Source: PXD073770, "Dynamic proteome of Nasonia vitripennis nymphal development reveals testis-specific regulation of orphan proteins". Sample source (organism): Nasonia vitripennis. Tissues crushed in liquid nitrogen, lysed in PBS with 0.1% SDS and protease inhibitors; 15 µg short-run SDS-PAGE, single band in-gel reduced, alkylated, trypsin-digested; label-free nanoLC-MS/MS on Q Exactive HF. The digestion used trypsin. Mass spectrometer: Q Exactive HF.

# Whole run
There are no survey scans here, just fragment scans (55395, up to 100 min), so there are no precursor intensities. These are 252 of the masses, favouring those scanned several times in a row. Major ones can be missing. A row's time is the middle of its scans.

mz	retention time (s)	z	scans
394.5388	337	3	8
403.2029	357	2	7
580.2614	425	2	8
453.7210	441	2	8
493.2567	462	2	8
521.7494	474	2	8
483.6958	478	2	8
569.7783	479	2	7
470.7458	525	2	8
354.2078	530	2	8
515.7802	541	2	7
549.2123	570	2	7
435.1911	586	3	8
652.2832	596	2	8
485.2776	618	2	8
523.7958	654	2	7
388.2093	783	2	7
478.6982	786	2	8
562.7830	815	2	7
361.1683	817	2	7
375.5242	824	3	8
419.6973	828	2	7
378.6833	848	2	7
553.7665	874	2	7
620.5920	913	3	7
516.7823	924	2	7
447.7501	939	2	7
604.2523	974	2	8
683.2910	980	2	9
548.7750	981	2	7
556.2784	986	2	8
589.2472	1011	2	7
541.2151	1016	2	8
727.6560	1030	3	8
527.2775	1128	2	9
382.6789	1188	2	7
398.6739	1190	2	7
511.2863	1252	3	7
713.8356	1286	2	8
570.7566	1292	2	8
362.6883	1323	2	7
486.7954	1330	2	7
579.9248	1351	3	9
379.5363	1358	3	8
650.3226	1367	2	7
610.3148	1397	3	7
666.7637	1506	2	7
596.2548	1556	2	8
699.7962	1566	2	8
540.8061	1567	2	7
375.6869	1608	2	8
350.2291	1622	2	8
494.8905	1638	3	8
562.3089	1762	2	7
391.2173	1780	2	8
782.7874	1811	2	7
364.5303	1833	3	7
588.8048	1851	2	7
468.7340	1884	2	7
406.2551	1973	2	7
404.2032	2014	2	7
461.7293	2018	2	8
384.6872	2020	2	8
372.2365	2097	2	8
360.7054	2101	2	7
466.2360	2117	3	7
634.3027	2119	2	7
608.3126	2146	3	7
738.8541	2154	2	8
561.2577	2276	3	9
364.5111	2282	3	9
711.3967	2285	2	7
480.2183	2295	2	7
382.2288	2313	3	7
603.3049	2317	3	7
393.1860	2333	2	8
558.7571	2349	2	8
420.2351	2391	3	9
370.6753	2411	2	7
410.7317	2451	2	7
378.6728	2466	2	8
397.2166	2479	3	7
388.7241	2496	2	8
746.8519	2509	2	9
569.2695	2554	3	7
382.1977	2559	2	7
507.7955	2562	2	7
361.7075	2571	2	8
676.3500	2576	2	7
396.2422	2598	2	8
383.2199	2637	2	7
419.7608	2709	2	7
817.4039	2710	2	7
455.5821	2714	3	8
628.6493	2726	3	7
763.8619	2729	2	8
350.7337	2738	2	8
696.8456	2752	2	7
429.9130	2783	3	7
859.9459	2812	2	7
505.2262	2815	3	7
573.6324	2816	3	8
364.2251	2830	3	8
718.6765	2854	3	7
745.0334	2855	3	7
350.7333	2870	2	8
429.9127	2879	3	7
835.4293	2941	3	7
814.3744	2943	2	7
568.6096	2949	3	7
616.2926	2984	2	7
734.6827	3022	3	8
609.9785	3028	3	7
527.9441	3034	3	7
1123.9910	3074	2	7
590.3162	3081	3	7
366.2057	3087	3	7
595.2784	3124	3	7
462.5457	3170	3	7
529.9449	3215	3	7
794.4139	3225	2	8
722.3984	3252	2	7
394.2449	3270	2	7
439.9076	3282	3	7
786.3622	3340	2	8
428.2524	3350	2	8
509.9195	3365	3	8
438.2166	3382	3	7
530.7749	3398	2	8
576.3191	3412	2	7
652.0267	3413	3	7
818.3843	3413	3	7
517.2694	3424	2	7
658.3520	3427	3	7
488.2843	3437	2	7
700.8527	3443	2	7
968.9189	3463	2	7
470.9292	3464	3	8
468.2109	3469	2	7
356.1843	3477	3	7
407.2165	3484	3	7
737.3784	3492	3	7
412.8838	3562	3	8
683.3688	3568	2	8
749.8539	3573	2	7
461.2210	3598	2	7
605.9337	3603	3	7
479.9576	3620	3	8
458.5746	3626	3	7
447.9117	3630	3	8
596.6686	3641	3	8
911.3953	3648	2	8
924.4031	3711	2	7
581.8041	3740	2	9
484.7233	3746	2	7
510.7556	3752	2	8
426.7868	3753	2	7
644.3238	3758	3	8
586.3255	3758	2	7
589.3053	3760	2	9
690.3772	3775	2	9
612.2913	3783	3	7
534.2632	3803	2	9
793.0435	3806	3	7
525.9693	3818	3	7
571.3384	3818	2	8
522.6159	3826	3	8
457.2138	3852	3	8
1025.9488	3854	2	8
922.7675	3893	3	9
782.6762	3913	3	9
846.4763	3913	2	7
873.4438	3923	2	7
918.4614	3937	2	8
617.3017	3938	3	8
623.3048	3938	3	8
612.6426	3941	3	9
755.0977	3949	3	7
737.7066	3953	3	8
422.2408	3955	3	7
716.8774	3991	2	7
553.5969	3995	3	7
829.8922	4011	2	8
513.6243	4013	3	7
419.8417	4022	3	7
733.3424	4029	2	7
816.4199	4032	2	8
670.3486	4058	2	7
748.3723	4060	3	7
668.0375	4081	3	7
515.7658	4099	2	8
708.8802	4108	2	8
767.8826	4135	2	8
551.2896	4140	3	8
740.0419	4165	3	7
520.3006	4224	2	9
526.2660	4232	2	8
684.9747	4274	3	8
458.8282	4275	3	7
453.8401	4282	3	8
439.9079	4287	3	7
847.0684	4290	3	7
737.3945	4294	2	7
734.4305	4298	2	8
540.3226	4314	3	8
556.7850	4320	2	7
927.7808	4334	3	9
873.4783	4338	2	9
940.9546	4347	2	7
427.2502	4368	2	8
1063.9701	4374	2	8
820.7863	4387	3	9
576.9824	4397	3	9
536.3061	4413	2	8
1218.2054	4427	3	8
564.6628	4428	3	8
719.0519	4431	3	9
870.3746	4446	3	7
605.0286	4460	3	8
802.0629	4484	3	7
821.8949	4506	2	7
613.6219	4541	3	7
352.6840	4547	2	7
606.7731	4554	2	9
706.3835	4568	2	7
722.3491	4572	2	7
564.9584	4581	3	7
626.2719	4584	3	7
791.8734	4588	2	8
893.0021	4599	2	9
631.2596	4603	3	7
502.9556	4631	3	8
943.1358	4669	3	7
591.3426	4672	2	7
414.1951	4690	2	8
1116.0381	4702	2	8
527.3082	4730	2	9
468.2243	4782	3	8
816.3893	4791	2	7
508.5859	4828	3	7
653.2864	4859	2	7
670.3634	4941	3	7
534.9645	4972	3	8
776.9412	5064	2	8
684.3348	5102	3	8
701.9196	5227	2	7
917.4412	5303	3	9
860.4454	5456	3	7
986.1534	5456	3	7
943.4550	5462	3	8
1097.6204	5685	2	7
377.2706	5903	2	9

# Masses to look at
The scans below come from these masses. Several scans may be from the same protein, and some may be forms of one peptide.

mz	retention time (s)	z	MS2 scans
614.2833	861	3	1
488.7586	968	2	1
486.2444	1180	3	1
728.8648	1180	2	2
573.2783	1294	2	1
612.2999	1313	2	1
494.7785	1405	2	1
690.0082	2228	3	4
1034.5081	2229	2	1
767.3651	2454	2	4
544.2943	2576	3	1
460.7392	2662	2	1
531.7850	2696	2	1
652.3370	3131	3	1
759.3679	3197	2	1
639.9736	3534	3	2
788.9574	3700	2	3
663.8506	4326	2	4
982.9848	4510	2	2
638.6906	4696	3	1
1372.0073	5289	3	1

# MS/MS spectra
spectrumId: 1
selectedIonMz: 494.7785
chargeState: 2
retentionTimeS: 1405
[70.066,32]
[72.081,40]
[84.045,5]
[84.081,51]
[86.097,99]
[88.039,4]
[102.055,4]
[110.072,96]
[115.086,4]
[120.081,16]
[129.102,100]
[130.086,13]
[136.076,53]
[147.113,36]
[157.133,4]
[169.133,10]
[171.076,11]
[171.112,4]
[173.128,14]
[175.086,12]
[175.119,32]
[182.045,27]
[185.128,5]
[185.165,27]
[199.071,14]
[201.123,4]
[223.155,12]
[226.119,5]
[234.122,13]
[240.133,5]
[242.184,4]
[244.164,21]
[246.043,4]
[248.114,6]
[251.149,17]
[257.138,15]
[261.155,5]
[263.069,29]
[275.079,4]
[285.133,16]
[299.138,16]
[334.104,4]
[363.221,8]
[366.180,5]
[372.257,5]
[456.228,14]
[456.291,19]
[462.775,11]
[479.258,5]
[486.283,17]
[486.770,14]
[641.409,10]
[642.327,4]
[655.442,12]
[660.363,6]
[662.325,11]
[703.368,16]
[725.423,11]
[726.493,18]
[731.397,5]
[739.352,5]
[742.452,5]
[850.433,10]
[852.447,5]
Best hit: DM(ox)AGLLKPK
Confidence: firm
Explained peaks: P immonium (70.07), K-NH3 immonium (84.08), L/I immonium (86.10), a1 (88.04), y1-H2O (129.10), y1-NH3 (130.09), y1 (147.11), b2-CH4SO (199.07), y2 (244.16), b2 (263.07), b3 (334.10), y3 (372.26), precursor-CH4SO++ (462.78), y6 (655.44), y7 (726.49)

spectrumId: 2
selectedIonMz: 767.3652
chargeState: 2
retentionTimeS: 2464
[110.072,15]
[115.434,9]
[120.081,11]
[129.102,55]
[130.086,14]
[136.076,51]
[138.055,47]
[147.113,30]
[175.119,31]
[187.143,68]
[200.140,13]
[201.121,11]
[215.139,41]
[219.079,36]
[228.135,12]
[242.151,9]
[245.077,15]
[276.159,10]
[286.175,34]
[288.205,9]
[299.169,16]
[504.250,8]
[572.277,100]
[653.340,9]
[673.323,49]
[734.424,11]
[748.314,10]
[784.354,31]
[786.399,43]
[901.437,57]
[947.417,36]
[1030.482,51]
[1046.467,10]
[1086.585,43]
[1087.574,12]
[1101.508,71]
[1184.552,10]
Best hit: TLAM(ox)AEDLTPNGER
Confidence: firm
Explained peaks: y1 (175.12), a2 (187.14), b2 (215.14), int AM(ox) (219.08), int ED (245.08), b3 (286.18), b5 (504.25), y5 (572.28), y6 (673.32), b7 (748.31), y7 (786.40), y8 (901.44), y9 (1030.48), y10 (1101.51), y11-CH4SO (1184.55)

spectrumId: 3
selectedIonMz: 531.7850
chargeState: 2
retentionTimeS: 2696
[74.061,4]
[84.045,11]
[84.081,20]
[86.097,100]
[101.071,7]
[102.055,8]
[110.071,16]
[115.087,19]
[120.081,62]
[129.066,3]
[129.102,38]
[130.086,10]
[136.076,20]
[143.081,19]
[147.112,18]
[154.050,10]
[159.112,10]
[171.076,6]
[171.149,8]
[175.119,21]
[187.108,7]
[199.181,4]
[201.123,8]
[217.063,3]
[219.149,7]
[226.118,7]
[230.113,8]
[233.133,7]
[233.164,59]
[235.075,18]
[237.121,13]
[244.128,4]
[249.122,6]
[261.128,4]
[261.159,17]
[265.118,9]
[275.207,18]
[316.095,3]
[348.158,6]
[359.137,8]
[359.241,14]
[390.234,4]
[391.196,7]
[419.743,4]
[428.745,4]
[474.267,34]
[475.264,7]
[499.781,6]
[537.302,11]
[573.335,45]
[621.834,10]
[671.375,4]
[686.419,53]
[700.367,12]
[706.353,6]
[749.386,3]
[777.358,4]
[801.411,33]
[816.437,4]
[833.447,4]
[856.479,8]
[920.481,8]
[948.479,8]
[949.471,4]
Best hit: AASM(ox)LVDAIR
Confidence: firm
Explained peaks: L/I immonium (86.10), a2 (115.09), b2 (143.08), y1 (175.12), b3 (230.11), int SM(ox)L (348.16), b4-H2O (359.14), y3 (359.24), y4 (474.27), precursor-CH4SO++ (499.78), y5 (573.34), y6 (686.42), y7 (833.45), y8 (920.48)
Likely also present: LFTYFDKK (2+, m/z 531.29): y1 (147.11), b2 (261.16), y2 (275.21), y3 (390.23), y4 (537.30), y5 (700.37), y6 (801.41), y7 (948.48)

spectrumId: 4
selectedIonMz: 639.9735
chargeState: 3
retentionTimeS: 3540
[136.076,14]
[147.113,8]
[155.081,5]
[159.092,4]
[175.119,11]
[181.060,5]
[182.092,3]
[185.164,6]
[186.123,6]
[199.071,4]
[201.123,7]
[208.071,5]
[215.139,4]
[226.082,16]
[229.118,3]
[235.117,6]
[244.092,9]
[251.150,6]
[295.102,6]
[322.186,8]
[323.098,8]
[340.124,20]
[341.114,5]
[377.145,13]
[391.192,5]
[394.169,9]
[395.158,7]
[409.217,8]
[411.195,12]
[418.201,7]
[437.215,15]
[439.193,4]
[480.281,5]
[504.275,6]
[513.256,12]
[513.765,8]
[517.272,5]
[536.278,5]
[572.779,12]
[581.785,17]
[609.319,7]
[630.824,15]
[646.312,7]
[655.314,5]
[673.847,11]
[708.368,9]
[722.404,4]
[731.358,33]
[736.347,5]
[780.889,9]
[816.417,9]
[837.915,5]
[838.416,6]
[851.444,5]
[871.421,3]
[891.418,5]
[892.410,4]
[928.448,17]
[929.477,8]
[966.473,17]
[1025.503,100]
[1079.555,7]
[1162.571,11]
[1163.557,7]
Best hit: ENNVDAIHPGYGFLSER
Confidence: firm
Explained peaks: Y immonium (136.08), int PG (155.08), y1 (175.12), int LS (201.12), b2-H2O (226.08), int HP (235.12), b2 (244.09), int IH (251.15), int AIH (322.19), b3-H2O (340.12), y3 (391.19), int DAIH (437.22), b4-H2O (439.19), y4 (504.28), y9++ (513.26), y10-H2O++ (572.78), y10++ (581.79), y12++ (673.85), y6 (708.37), y13++ (731.36), y14++ (780.89), y15++ (837.92), y15++ iso1 (838.42), y7 (871.42), y8 (928.45), y9 (1025.50), y10 (1162.57)

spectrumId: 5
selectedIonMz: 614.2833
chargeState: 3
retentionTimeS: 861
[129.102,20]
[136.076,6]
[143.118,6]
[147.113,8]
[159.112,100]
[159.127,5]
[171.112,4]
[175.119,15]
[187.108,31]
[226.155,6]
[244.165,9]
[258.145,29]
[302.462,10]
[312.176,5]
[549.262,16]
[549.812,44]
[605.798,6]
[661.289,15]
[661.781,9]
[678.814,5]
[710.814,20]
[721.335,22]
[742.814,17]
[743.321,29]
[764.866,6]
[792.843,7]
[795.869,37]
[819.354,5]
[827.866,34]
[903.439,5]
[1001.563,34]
Best hit: SVAVYSEQDKM(ox)QM(ox)HR
Confidence: good
Explained peaks: Y immonium (136.08), int VA-CO (143.12), a2 (159.11), int VA (171.11), y1 (175.12), b2 (187.11), b3 (258.15), y2 (312.18), y10++ (661.29), y11-CH4SO++ (710.81), y11++ (742.81), y11++ iso1 (743.32), y13-CH4SO++ (795.87), y13-NH3++ (819.35), y13++ (827.87)

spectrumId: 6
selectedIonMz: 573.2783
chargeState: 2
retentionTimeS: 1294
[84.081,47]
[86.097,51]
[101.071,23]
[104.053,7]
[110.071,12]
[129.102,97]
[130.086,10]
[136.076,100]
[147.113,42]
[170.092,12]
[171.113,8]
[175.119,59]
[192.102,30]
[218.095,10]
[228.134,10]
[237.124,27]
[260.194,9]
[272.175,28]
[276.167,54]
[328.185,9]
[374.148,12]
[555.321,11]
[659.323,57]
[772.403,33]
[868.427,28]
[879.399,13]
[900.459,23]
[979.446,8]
Best hit: NMQLGGNANAR
Confidence: good
Explained peaks: L/I immonium (86.10), Q immonium (101.07), M immonium (104.05), y1 (175.12), a2 (218.10), int LGG (228.13), b3 (374.15), y7 (659.32), y8 (772.40), y9 (900.46)

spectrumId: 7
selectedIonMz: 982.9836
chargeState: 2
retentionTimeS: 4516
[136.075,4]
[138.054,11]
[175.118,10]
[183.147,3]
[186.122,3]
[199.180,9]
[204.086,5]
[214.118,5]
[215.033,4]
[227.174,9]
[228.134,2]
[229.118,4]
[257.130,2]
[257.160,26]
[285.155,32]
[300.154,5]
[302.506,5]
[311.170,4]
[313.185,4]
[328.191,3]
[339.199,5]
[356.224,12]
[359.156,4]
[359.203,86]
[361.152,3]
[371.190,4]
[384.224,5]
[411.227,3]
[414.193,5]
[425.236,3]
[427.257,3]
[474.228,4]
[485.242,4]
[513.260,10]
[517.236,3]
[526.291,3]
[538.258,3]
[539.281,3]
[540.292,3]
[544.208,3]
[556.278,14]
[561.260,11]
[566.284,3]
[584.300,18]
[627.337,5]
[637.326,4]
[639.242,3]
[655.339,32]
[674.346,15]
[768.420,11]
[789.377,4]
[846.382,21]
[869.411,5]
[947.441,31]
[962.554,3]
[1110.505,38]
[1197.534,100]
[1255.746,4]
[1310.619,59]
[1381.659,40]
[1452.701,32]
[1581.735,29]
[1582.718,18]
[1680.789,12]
Best hit: AGGVVEAAISYTGDISDPSR
Confidence: firm
Explained peaks: Y immonium (136.08), y1 (175.12), int GGV (214.12), int VE (229.12), a4 (257.16), b4 (285.16), int VEA (300.15), int GGVV (313.19), y3 (359.20), int VEAA (371.19), b5 (384.22), y4 (474.23), b6 (513.26), y5 (561.26), b7-H2O (566.28), b7 (584.30), b8-H2O (637.33), b8 (655.34), y6 (674.35), b9 (768.42), y7 (789.38), y8 (846.38), y9 (947.44), y10 (1110.51), y11 (1197.53), y12 (1310.62), y13 (1381.66), y14 (1452.70), y15 (1581.74), y16 (1680.79)

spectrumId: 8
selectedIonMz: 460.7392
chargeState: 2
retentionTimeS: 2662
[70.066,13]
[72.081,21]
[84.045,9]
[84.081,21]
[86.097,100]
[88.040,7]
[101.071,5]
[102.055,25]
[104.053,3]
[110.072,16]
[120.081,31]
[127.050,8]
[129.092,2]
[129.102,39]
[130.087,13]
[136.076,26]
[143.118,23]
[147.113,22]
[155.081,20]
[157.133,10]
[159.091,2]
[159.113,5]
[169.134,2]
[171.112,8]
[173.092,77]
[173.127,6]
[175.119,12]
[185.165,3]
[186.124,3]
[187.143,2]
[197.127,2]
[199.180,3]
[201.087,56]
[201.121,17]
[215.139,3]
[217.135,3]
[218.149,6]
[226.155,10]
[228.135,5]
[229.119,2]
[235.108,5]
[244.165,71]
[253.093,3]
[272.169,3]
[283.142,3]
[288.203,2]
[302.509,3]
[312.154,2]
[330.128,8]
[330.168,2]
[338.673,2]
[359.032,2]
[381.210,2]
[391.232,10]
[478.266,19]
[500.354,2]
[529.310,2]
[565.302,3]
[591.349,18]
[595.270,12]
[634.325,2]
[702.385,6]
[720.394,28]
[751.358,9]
Best hit: AEELSFPK
Confidence: firm
Explained peaks: P immonium (70.07), E-H2O immonium (84.05), K-NH3 immonium (84.08), L/I immonium (86.10), E immonium (102.06), F immonium (120.08), y1-H2O (129.10), y1-NH3 (130.09), y1 (147.11), a2 (173.09), int LS-CO (173.13), b2 (201.09), int LS (201.12), y2-H2O (226.16), int SF (235.11), y2 (244.17), int ELS-H2O (312.15), b3 (330.13), int ELS (330.17), y3 (391.23), y4 (478.27), y5 (591.35), y6-H2O (702.39), y6 (720.39)

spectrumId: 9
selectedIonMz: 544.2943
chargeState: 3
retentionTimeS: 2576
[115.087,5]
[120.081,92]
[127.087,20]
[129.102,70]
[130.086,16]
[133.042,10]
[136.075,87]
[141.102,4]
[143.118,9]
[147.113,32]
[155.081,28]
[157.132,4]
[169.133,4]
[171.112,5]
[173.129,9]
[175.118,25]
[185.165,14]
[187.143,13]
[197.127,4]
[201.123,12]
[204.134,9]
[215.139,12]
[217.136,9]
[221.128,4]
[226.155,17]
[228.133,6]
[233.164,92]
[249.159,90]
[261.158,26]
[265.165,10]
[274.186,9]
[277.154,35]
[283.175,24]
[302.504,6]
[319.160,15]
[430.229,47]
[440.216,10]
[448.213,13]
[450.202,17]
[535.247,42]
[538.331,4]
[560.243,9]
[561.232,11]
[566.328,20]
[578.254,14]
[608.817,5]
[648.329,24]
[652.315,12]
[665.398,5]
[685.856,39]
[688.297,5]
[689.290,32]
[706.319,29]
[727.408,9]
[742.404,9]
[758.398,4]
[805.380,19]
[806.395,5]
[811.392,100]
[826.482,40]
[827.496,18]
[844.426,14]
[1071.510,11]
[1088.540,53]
Best hit: FIGPKPSVVQQMGDK
Confidence: firm
Explained peaks: F immonium (120.08), y1-H2O (129.10), y1-NH3 (130.09), y1 (147.11), a2 (233.16), b2 (261.16), int GPK (283.18), y3 (319.16), y4 (450.20), y5-H2O (560.24), y5-NH3 (561.23), y5 (578.25), y11++ (608.82), y13++ (685.86), y6-H2O (688.30), y6-NH3 (689.29), y6 (706.32), b7 (727.41), y14++ (742.40), y7 (805.38), b8 (826.48), y10-NH3 (1071.51), y10 (1088.54)
Likely also present: YIYLSGTDR (2+, m/z 544.27): y1 (175.12), b2 (277.15), b3 (440.22), y4 (448.21), y5 (535.25), y6 (648.33), y7 (811.39)

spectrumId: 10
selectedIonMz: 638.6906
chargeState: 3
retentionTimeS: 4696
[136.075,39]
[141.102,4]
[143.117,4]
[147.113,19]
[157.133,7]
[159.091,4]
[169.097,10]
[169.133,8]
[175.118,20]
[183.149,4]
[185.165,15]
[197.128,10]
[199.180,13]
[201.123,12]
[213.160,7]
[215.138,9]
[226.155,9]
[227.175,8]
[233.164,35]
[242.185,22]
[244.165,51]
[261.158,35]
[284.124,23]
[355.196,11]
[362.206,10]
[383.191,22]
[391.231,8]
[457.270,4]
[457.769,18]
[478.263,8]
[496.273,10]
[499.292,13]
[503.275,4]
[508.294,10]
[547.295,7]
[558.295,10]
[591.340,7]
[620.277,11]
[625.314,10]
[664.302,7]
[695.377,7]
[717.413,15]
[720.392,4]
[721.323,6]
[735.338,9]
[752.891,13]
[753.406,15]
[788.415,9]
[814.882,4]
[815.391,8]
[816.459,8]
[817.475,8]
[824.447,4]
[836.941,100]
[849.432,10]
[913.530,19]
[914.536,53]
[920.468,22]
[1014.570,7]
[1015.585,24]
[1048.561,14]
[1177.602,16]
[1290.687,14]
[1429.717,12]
Relative to scan 8, the neutral mass is about 993.59 Da heavier. Recurring here: scan 8's y1, y2, y3, y4, y5 and y6.
Best hit: LKPADVLEKAEELSFPK
Confidence: firm
Explained peaks: y1 (147.11), b4-NH3++ (197.13), y2-H2O (226.16), b2 (242.19), y2 (244.17), int PAD (284.12), int PADV (383.19), y3 (391.23), y4 (478.26), int PADVL (496.27), y15+++ (558.30), y5 (591.34), int PADVLE (625.31), y12++ (695.38), y6 (720.39), y13++ (752.89), b14-H2O++ (753.41), y14++ (788.42), y15++ (836.94), y7 (849.43), y8 (920.47), y9 (1048.56), y10 (1177.60), y11 (1290.69)

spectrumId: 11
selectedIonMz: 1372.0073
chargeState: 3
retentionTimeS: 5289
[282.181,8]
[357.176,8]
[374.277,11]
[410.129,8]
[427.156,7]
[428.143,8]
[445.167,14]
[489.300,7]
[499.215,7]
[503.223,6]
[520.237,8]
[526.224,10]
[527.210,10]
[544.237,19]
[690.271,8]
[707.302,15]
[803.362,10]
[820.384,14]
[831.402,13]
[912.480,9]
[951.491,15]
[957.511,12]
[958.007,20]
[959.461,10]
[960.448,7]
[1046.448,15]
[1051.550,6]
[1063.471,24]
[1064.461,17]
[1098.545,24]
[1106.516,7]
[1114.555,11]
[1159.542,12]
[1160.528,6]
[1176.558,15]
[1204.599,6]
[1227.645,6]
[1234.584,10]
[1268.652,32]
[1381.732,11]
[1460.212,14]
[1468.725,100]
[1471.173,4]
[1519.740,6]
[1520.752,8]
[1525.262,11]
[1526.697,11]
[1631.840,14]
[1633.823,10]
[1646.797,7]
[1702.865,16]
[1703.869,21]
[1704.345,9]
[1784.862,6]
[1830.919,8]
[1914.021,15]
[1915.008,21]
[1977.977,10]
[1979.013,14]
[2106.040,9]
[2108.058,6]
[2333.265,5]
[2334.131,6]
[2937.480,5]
Best hit: SGNADVYLNEIPGGQYTNLQFQAYSLGLGEFFEDVKK via the M+2 peak
Confidence: good
Explained peaks: int LNE (357.18), y3 (374.28), b5-H2O (427.16), b5-NH3 (428.14), b5 (445.17), y4 (489.30), int PGGQY (503.22), int YLNE (520.24), b6-H2O (526.22), b6-NH3 (527.21), b6 (544.24), b7-NH3 (690.27), b7 (707.30), b8-NH3 (803.36), b8 (820.38), y7 (912.48), b10-NH3 (1046.45), b10 (1063.47), y9 (1098.55), b11-NH3 (1159.54), b11 (1176.56), y11 (1268.65), y12 (1381.73), y26-NH3++ (1460.21), y26++ (1468.73), y27++ (1525.26), y14 (1631.84), y29++ (1646.80), y15 (1702.87), y15 iso1 (1703.87), y31++ (1784.86), y16 (1830.92), y17 (1977.98), y18 (2106.04)

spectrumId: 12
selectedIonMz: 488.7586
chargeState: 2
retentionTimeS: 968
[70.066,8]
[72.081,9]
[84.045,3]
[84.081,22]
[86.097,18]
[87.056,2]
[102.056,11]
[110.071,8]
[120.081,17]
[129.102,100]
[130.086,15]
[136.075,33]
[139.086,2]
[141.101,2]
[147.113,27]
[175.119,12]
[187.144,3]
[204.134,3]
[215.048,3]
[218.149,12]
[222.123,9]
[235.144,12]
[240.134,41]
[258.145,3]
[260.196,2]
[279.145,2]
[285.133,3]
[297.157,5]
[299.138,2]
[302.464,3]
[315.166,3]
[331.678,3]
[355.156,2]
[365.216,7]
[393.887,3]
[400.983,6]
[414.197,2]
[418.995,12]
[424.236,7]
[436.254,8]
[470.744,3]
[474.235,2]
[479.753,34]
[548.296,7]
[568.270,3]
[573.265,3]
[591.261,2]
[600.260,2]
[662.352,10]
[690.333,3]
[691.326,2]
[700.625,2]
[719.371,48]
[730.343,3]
Best hit: EKGPEAFAK
Confidence: firm
Explained peaks: P immonium (70.07), E-H2O immonium (84.05), K-NH3 immonium (84.08), a1 (102.06), F immonium (120.08), y1-H2O (129.10), y1-NH3 (130.09), y1 (147.11), y2 (218.15), b2-H2O (240.13), b2 (258.15), b3-H2O (297.16), b3 (315.17), y6++ (331.68), y3 (365.22), y8++ (424.24), y4 (436.25), precursor-H2O++ (479.75), y6 (662.35), y7 (719.37)

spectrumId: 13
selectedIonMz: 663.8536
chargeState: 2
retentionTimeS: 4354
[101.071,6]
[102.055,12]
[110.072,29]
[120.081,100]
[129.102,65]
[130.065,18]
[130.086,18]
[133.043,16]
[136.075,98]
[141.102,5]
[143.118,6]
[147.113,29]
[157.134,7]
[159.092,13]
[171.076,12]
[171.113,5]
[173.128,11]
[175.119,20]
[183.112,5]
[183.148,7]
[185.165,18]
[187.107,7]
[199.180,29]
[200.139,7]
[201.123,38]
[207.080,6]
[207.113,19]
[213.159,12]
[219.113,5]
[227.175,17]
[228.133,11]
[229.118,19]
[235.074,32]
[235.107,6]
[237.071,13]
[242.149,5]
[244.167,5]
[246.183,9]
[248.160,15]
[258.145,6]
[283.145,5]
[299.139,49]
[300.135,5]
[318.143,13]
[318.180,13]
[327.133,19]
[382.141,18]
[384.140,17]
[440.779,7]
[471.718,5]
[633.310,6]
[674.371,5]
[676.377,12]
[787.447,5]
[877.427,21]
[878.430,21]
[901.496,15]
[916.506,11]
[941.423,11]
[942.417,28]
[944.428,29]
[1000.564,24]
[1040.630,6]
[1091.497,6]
Best hit: YYVNLADELVK
Confidence: firm
Explained peaks: E immonium (102.06), y1-H2O (129.10), y1-NH3 (130.09), Y immonium (136.08), y1 (147.11), y2 (246.18), a2 (299.14), b2 (327.13), y6 (674.37), y7 (787.45), y8 (901.50), y9 (1000.56)

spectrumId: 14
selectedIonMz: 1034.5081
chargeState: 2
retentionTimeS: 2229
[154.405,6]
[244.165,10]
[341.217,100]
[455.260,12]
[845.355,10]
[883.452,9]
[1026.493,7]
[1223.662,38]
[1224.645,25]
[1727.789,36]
Best hit: LAAEEESDPEKSDVINPPK
Confidence: tentative
Explained peaks: y2 (244.17), y3 (341.22), y4 (455.26), b8 (845.36), y11 (1223.66), b16 (1727.79)

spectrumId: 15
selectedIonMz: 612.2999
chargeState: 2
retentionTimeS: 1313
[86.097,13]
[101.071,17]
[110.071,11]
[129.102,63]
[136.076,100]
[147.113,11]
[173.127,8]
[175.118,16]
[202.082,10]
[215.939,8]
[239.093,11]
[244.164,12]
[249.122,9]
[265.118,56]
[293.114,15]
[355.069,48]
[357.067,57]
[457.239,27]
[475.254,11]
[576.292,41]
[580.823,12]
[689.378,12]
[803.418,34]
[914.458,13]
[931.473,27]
Best hit: YEQNLTEQAK
Confidence: firm
Explained peaks: L/I immonium (86.10), Q immonium (101.07), y1-H2O (129.10), Y immonium (136.08), y1 (147.11), a2 (265.12), b2 (293.11), y4-H2O (457.24), y4 (475.25), y5 (576.29), y6 (689.38), y7 (803.42), y8-NH3 (914.46), y8 (931.47)

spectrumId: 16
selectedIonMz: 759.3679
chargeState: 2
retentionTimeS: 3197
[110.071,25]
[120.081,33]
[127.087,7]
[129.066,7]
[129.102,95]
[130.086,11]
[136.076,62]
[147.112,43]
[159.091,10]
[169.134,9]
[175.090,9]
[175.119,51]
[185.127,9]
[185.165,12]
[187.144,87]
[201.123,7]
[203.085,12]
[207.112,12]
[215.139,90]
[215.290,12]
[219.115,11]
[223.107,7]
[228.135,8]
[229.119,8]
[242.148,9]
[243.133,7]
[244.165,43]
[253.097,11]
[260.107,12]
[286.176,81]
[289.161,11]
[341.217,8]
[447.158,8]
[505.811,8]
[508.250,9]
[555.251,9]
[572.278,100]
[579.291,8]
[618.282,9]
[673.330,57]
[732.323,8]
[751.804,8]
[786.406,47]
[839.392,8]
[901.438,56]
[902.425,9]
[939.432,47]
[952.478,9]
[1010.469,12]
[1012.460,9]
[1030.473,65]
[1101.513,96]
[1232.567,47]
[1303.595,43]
Against scan 2, the neutral mass is about 15.99 Da lighter. The peaks in common include that scan's b3, y1, y5, y6, y7, y8, y9 and y10. Shifted by that mass: scan 2's b7 to 732.32.
Best hit: TLAMAEDLTPNGER
Confidence: firm
Explained peaks: int AM-CO (175.09), y1 (175.12), int LA (185.13), a2 (187.14), int DL-CO (201.12), int AM (203.09), b2 (215.14), int DL (229.12), b3 (286.18), y5-NH3 (555.25), y5 (572.28), y6 (673.33), b7 (732.32), y7 (786.41), y8 (901.44), y9-H2O (1012.46), y9 (1030.47), y10 (1101.51), y11 (1232.57), y12 (1303.60)

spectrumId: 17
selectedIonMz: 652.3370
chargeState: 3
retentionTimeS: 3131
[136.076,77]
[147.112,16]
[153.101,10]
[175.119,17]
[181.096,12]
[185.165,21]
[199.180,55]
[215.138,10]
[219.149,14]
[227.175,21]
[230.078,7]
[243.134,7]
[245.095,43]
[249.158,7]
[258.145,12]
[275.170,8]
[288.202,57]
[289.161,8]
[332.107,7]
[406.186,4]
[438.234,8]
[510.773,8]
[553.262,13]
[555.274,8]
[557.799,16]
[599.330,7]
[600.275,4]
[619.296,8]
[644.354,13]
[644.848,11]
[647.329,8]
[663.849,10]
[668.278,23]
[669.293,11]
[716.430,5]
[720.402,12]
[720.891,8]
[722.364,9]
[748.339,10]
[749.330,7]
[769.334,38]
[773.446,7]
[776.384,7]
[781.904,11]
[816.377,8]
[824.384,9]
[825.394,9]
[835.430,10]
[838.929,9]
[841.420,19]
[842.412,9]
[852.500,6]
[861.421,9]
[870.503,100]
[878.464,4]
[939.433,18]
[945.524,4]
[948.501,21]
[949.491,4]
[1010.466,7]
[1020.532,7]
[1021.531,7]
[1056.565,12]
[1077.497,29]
Best hit: NDKNQIGAPM(ox)PGTVIDIR
Confidence: good
Explained peaks: y1 (175.12), b2 (230.08), int GTV (258.15), y2 (288.20), y10++ (557.80), b5 (600.28), y6 (716.43), y7 (773.45), b8-NH3 (824.38), b16-H2O++ (825.39), b8 (841.42), y8-H2O (852.50), y8 (870.50)

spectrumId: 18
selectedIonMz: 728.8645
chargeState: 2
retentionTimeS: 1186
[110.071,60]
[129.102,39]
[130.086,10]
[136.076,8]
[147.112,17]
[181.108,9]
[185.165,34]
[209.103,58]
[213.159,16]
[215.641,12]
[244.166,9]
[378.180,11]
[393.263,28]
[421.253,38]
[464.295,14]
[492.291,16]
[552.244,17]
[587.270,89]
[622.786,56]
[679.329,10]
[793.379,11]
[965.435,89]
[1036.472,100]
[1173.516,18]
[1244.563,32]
Best hit: VIAHAGDLQSSC(cam)AK
Confidence: firm
Explained peaks: H immonium (110.07), y1-H2O (129.10), y1-NH3 (130.09), y1 (147.11), int AH-CO (181.11), a2 (185.17), int AH (209.10), b2 (213.16), y3 (378.18), a4 (393.26), b4 (421.25), a5 (464.30), b5 (492.29), y5 (552.24), y11++ (587.27), y12++ (622.79), y13++ (679.33), y7 (793.38), y9 (965.44), y10 (1036.47), y11 (1173.52), y12 (1244.56)

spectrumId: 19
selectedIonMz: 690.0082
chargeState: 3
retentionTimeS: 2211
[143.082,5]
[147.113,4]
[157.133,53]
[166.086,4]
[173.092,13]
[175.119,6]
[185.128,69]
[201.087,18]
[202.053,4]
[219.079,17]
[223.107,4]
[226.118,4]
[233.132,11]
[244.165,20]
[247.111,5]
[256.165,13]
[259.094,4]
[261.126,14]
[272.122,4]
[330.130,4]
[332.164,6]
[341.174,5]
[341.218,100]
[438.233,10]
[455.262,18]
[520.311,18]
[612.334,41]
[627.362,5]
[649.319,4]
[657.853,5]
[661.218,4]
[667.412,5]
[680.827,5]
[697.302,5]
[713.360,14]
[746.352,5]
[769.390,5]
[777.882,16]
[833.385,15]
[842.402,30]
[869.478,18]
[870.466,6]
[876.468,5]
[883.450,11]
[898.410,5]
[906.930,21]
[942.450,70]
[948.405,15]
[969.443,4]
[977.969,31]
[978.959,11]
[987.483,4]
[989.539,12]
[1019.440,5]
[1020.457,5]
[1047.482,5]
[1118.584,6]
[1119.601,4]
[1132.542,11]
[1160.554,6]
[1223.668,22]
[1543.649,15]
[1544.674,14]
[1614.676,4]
Best hit: LAAEEESDPEKSDVINPPK
Confidence: firm
Explained peaks: int AA (143.08), y1 (147.11), a2 (157.13), int AE-CO (173.09), b2 (185.13), int AE (201.09), y2 (244.17), b3 (256.17), int EE (259.09), int AAE (272.12), int AEE (330.13), y3 (341.22), y4-NH3 (438.23), y4 (455.26), y11++ (612.33), y6 (667.41), y13++ (713.36), y14++ (777.88), y15++ (842.40), y8 (869.48), y16-NH3++ (898.41), y16++ (906.93), y17++ (942.45), y18-NH3++ (969.44), y18++ (977.97), y11 (1223.67)

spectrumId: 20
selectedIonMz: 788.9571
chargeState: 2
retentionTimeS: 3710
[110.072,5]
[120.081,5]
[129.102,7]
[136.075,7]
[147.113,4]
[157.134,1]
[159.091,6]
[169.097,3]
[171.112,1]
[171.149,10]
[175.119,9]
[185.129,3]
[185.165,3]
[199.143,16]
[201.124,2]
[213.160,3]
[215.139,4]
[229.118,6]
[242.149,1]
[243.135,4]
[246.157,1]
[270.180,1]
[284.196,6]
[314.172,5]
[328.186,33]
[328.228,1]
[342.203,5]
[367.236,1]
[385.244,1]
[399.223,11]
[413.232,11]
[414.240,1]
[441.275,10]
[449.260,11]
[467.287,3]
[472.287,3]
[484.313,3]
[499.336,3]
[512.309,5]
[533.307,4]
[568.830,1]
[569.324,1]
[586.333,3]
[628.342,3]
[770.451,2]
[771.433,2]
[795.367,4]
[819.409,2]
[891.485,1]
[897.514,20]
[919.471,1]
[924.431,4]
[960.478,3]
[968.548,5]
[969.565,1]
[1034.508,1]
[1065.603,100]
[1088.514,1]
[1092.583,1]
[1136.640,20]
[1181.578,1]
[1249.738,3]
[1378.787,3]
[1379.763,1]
Best hit: VVEIAPAPTLNPTVR
Confidence: firm
Explained peaks: int IA-CO (157.13), int AP (169.10), a2 (171.15), y1 (175.12), int IA (185.13), b2 (199.14), int TV (201.12), int TL (215.14), int VE (229.12), int EI (243.14), int EIA (314.17), b3 (328.19), int VEI (342.20), b4 (441.28), y8++ (449.26), y4 (472.29), a5 (484.31), b5 (512.31), y10++ (533.31), y11++ (568.83), y5 (586.33), y8 (897.51), y9 (968.55), y10 (1065.60), y11 (1136.64), y12 (1249.74)

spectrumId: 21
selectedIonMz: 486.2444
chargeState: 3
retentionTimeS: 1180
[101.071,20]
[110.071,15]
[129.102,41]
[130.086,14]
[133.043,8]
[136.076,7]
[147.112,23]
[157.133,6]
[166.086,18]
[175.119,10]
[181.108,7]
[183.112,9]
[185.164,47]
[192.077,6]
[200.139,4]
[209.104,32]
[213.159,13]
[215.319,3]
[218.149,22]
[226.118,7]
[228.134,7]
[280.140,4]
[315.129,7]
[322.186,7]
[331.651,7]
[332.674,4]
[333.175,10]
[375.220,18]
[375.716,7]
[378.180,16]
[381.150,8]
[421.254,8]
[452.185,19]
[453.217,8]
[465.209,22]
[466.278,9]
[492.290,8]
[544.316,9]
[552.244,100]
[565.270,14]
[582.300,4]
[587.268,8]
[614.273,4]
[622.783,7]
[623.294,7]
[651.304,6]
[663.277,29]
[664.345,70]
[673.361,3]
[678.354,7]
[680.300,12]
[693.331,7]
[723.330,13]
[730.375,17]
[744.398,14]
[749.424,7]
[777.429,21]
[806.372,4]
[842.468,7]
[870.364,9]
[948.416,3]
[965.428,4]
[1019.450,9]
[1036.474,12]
Same neutral mass as scan 18, in a different charge state and at about the same time. The peaks in common include that scan's b5, y1, y3, y5, y9, y10, y11++ and y12++.
Best hit: VIAHAGDLQSSC(cam)AK
Confidence: firm
Explained peaks: Q immonium (101.07), H immonium (110.07), y1-H2O (129.10), y1-NH3 (130.09), C(cam) immonium (133.04), y1 (147.11), int AH-CO (181.11), a2 (185.16), y2-H2O (200.14), int AH (209.10), b2 (213.16), y2 (218.15), int AHA (280.14), int IAH (322.19), y6-H2O++ (331.65), b7++ (332.67), y3 (378.18), int HAGD (381.15), b4 (421.25), y4 (465.21), b5 (492.29), y5 (552.24), y11++ (587.27), y12-NH3++ (614.27), y12++ (622.78), y6-NH3 (663.28), b7 (664.35), y6 (680.30), a8 (749.42), b8 (777.43), y9-NH3 (948.42), y9 (965.43), y10-NH3 (1019.45), y10 (1036.47)

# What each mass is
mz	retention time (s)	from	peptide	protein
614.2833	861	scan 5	SVAVYSEQDKM(ox)QM(ox)HR	Pyruvate carboxylase (A0A7M7TEM9)
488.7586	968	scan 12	EKGPEAFAK	Pyruvate carboxylase (A0A7M7TEM9)
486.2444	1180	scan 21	VIAHAGDLQSSC(cam)AK	Pyruvate carboxylase (A0A7M7TEM9)
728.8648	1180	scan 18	VIAHAGDLQSSC(cam)AK	Pyruvate carboxylase (A0A7M7TEM9)
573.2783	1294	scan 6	NMQLGGNANAR	Arf-GAP domain-containing protein (A0A7M7IPK8)
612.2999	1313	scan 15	YEQNLTEQAK	Arf-GAP domain-containing protein (A0A7M7IPK8)
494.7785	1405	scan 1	DM(ox)AGLLKPK	Pyruvate carboxylase (A0A7M7TEM9)
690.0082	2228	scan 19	LAAEEESDPEKSDVINPPK	Pyruvate carboxylase (A0A7M7TEM9)
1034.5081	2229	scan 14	LAAEEESDPEKSDVINPPK (uncertain)	Pyruvate carboxylase (A0A7M7TEM9), if the peptide is right
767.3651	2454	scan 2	TLAM(ox)AEDLTPNGER	Pyruvate carboxylase (A0A7M7TEM9)
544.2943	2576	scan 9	FIGPKPSVVQQMGDK	Pyruvate carboxylase (A0A7M7TEM9)
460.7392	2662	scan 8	AEELSFPK	Pyruvate carboxylase (A0A7M7TEM9)
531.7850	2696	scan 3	AASM(ox)LVDAIR	Pyruvate carboxylase (A0A7M7TEM9)
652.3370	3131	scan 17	NDKNQIGAPM(ox)PGTVIDIR	Pyruvate carboxylase (A0A7M7TEM9)
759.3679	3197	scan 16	TLAMAEDLTPNGER	Pyruvate carboxylase (A0A7M7TEM9)
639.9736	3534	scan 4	ENNVDAIHPGYGFLSER	Pyruvate carboxylase (A0A7M7TEM9)
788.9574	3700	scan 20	VVEIAPAPTLNPTVR	Pyruvate carboxylase (A0A7M7TEM9)
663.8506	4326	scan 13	YYVNLADELVK	Pyruvate carboxylase (A0A7M7TEM9)
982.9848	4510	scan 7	AGGVVEAAISYTGDISDPSR	Pyruvate carboxylase (A0A7M7TEM9)
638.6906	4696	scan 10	LKPADVLEKAEELSFPK	Pyruvate carboxylase (A0A7M7TEM9)
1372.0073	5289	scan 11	SGNADVYLNEIPGGQYTNLQFQAYSLGLGEFFEDVKK via the M+2 peak	Pyruvate carboxylase (A0A7M7TEM9)

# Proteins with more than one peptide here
- Scans 1, 2, 3, 4, 5, 7, 8, 9, 10, 11, 12, 13, 16, 17, 18, 19, 20 and 21: 16 peptides of Pyruvate carboxylase (100115516, A0A7M7TEM9). These scans cover residues 63-77, 108-124, 138-152, 274-288, 429-442, 539-557, 565-573, 714-733, 740-750, 760-778, 874-910, 944-960, 1079-1092 and 1125-1142 of its 1196 residues. Scan 14 may belong here too.
- Scans 6 and 15: 2 peptides of Arf-GAP domain-containing protein (100119166, A0A7M7IPK8). These scans cover residues 80-90 and 304-313 of its 568 residues.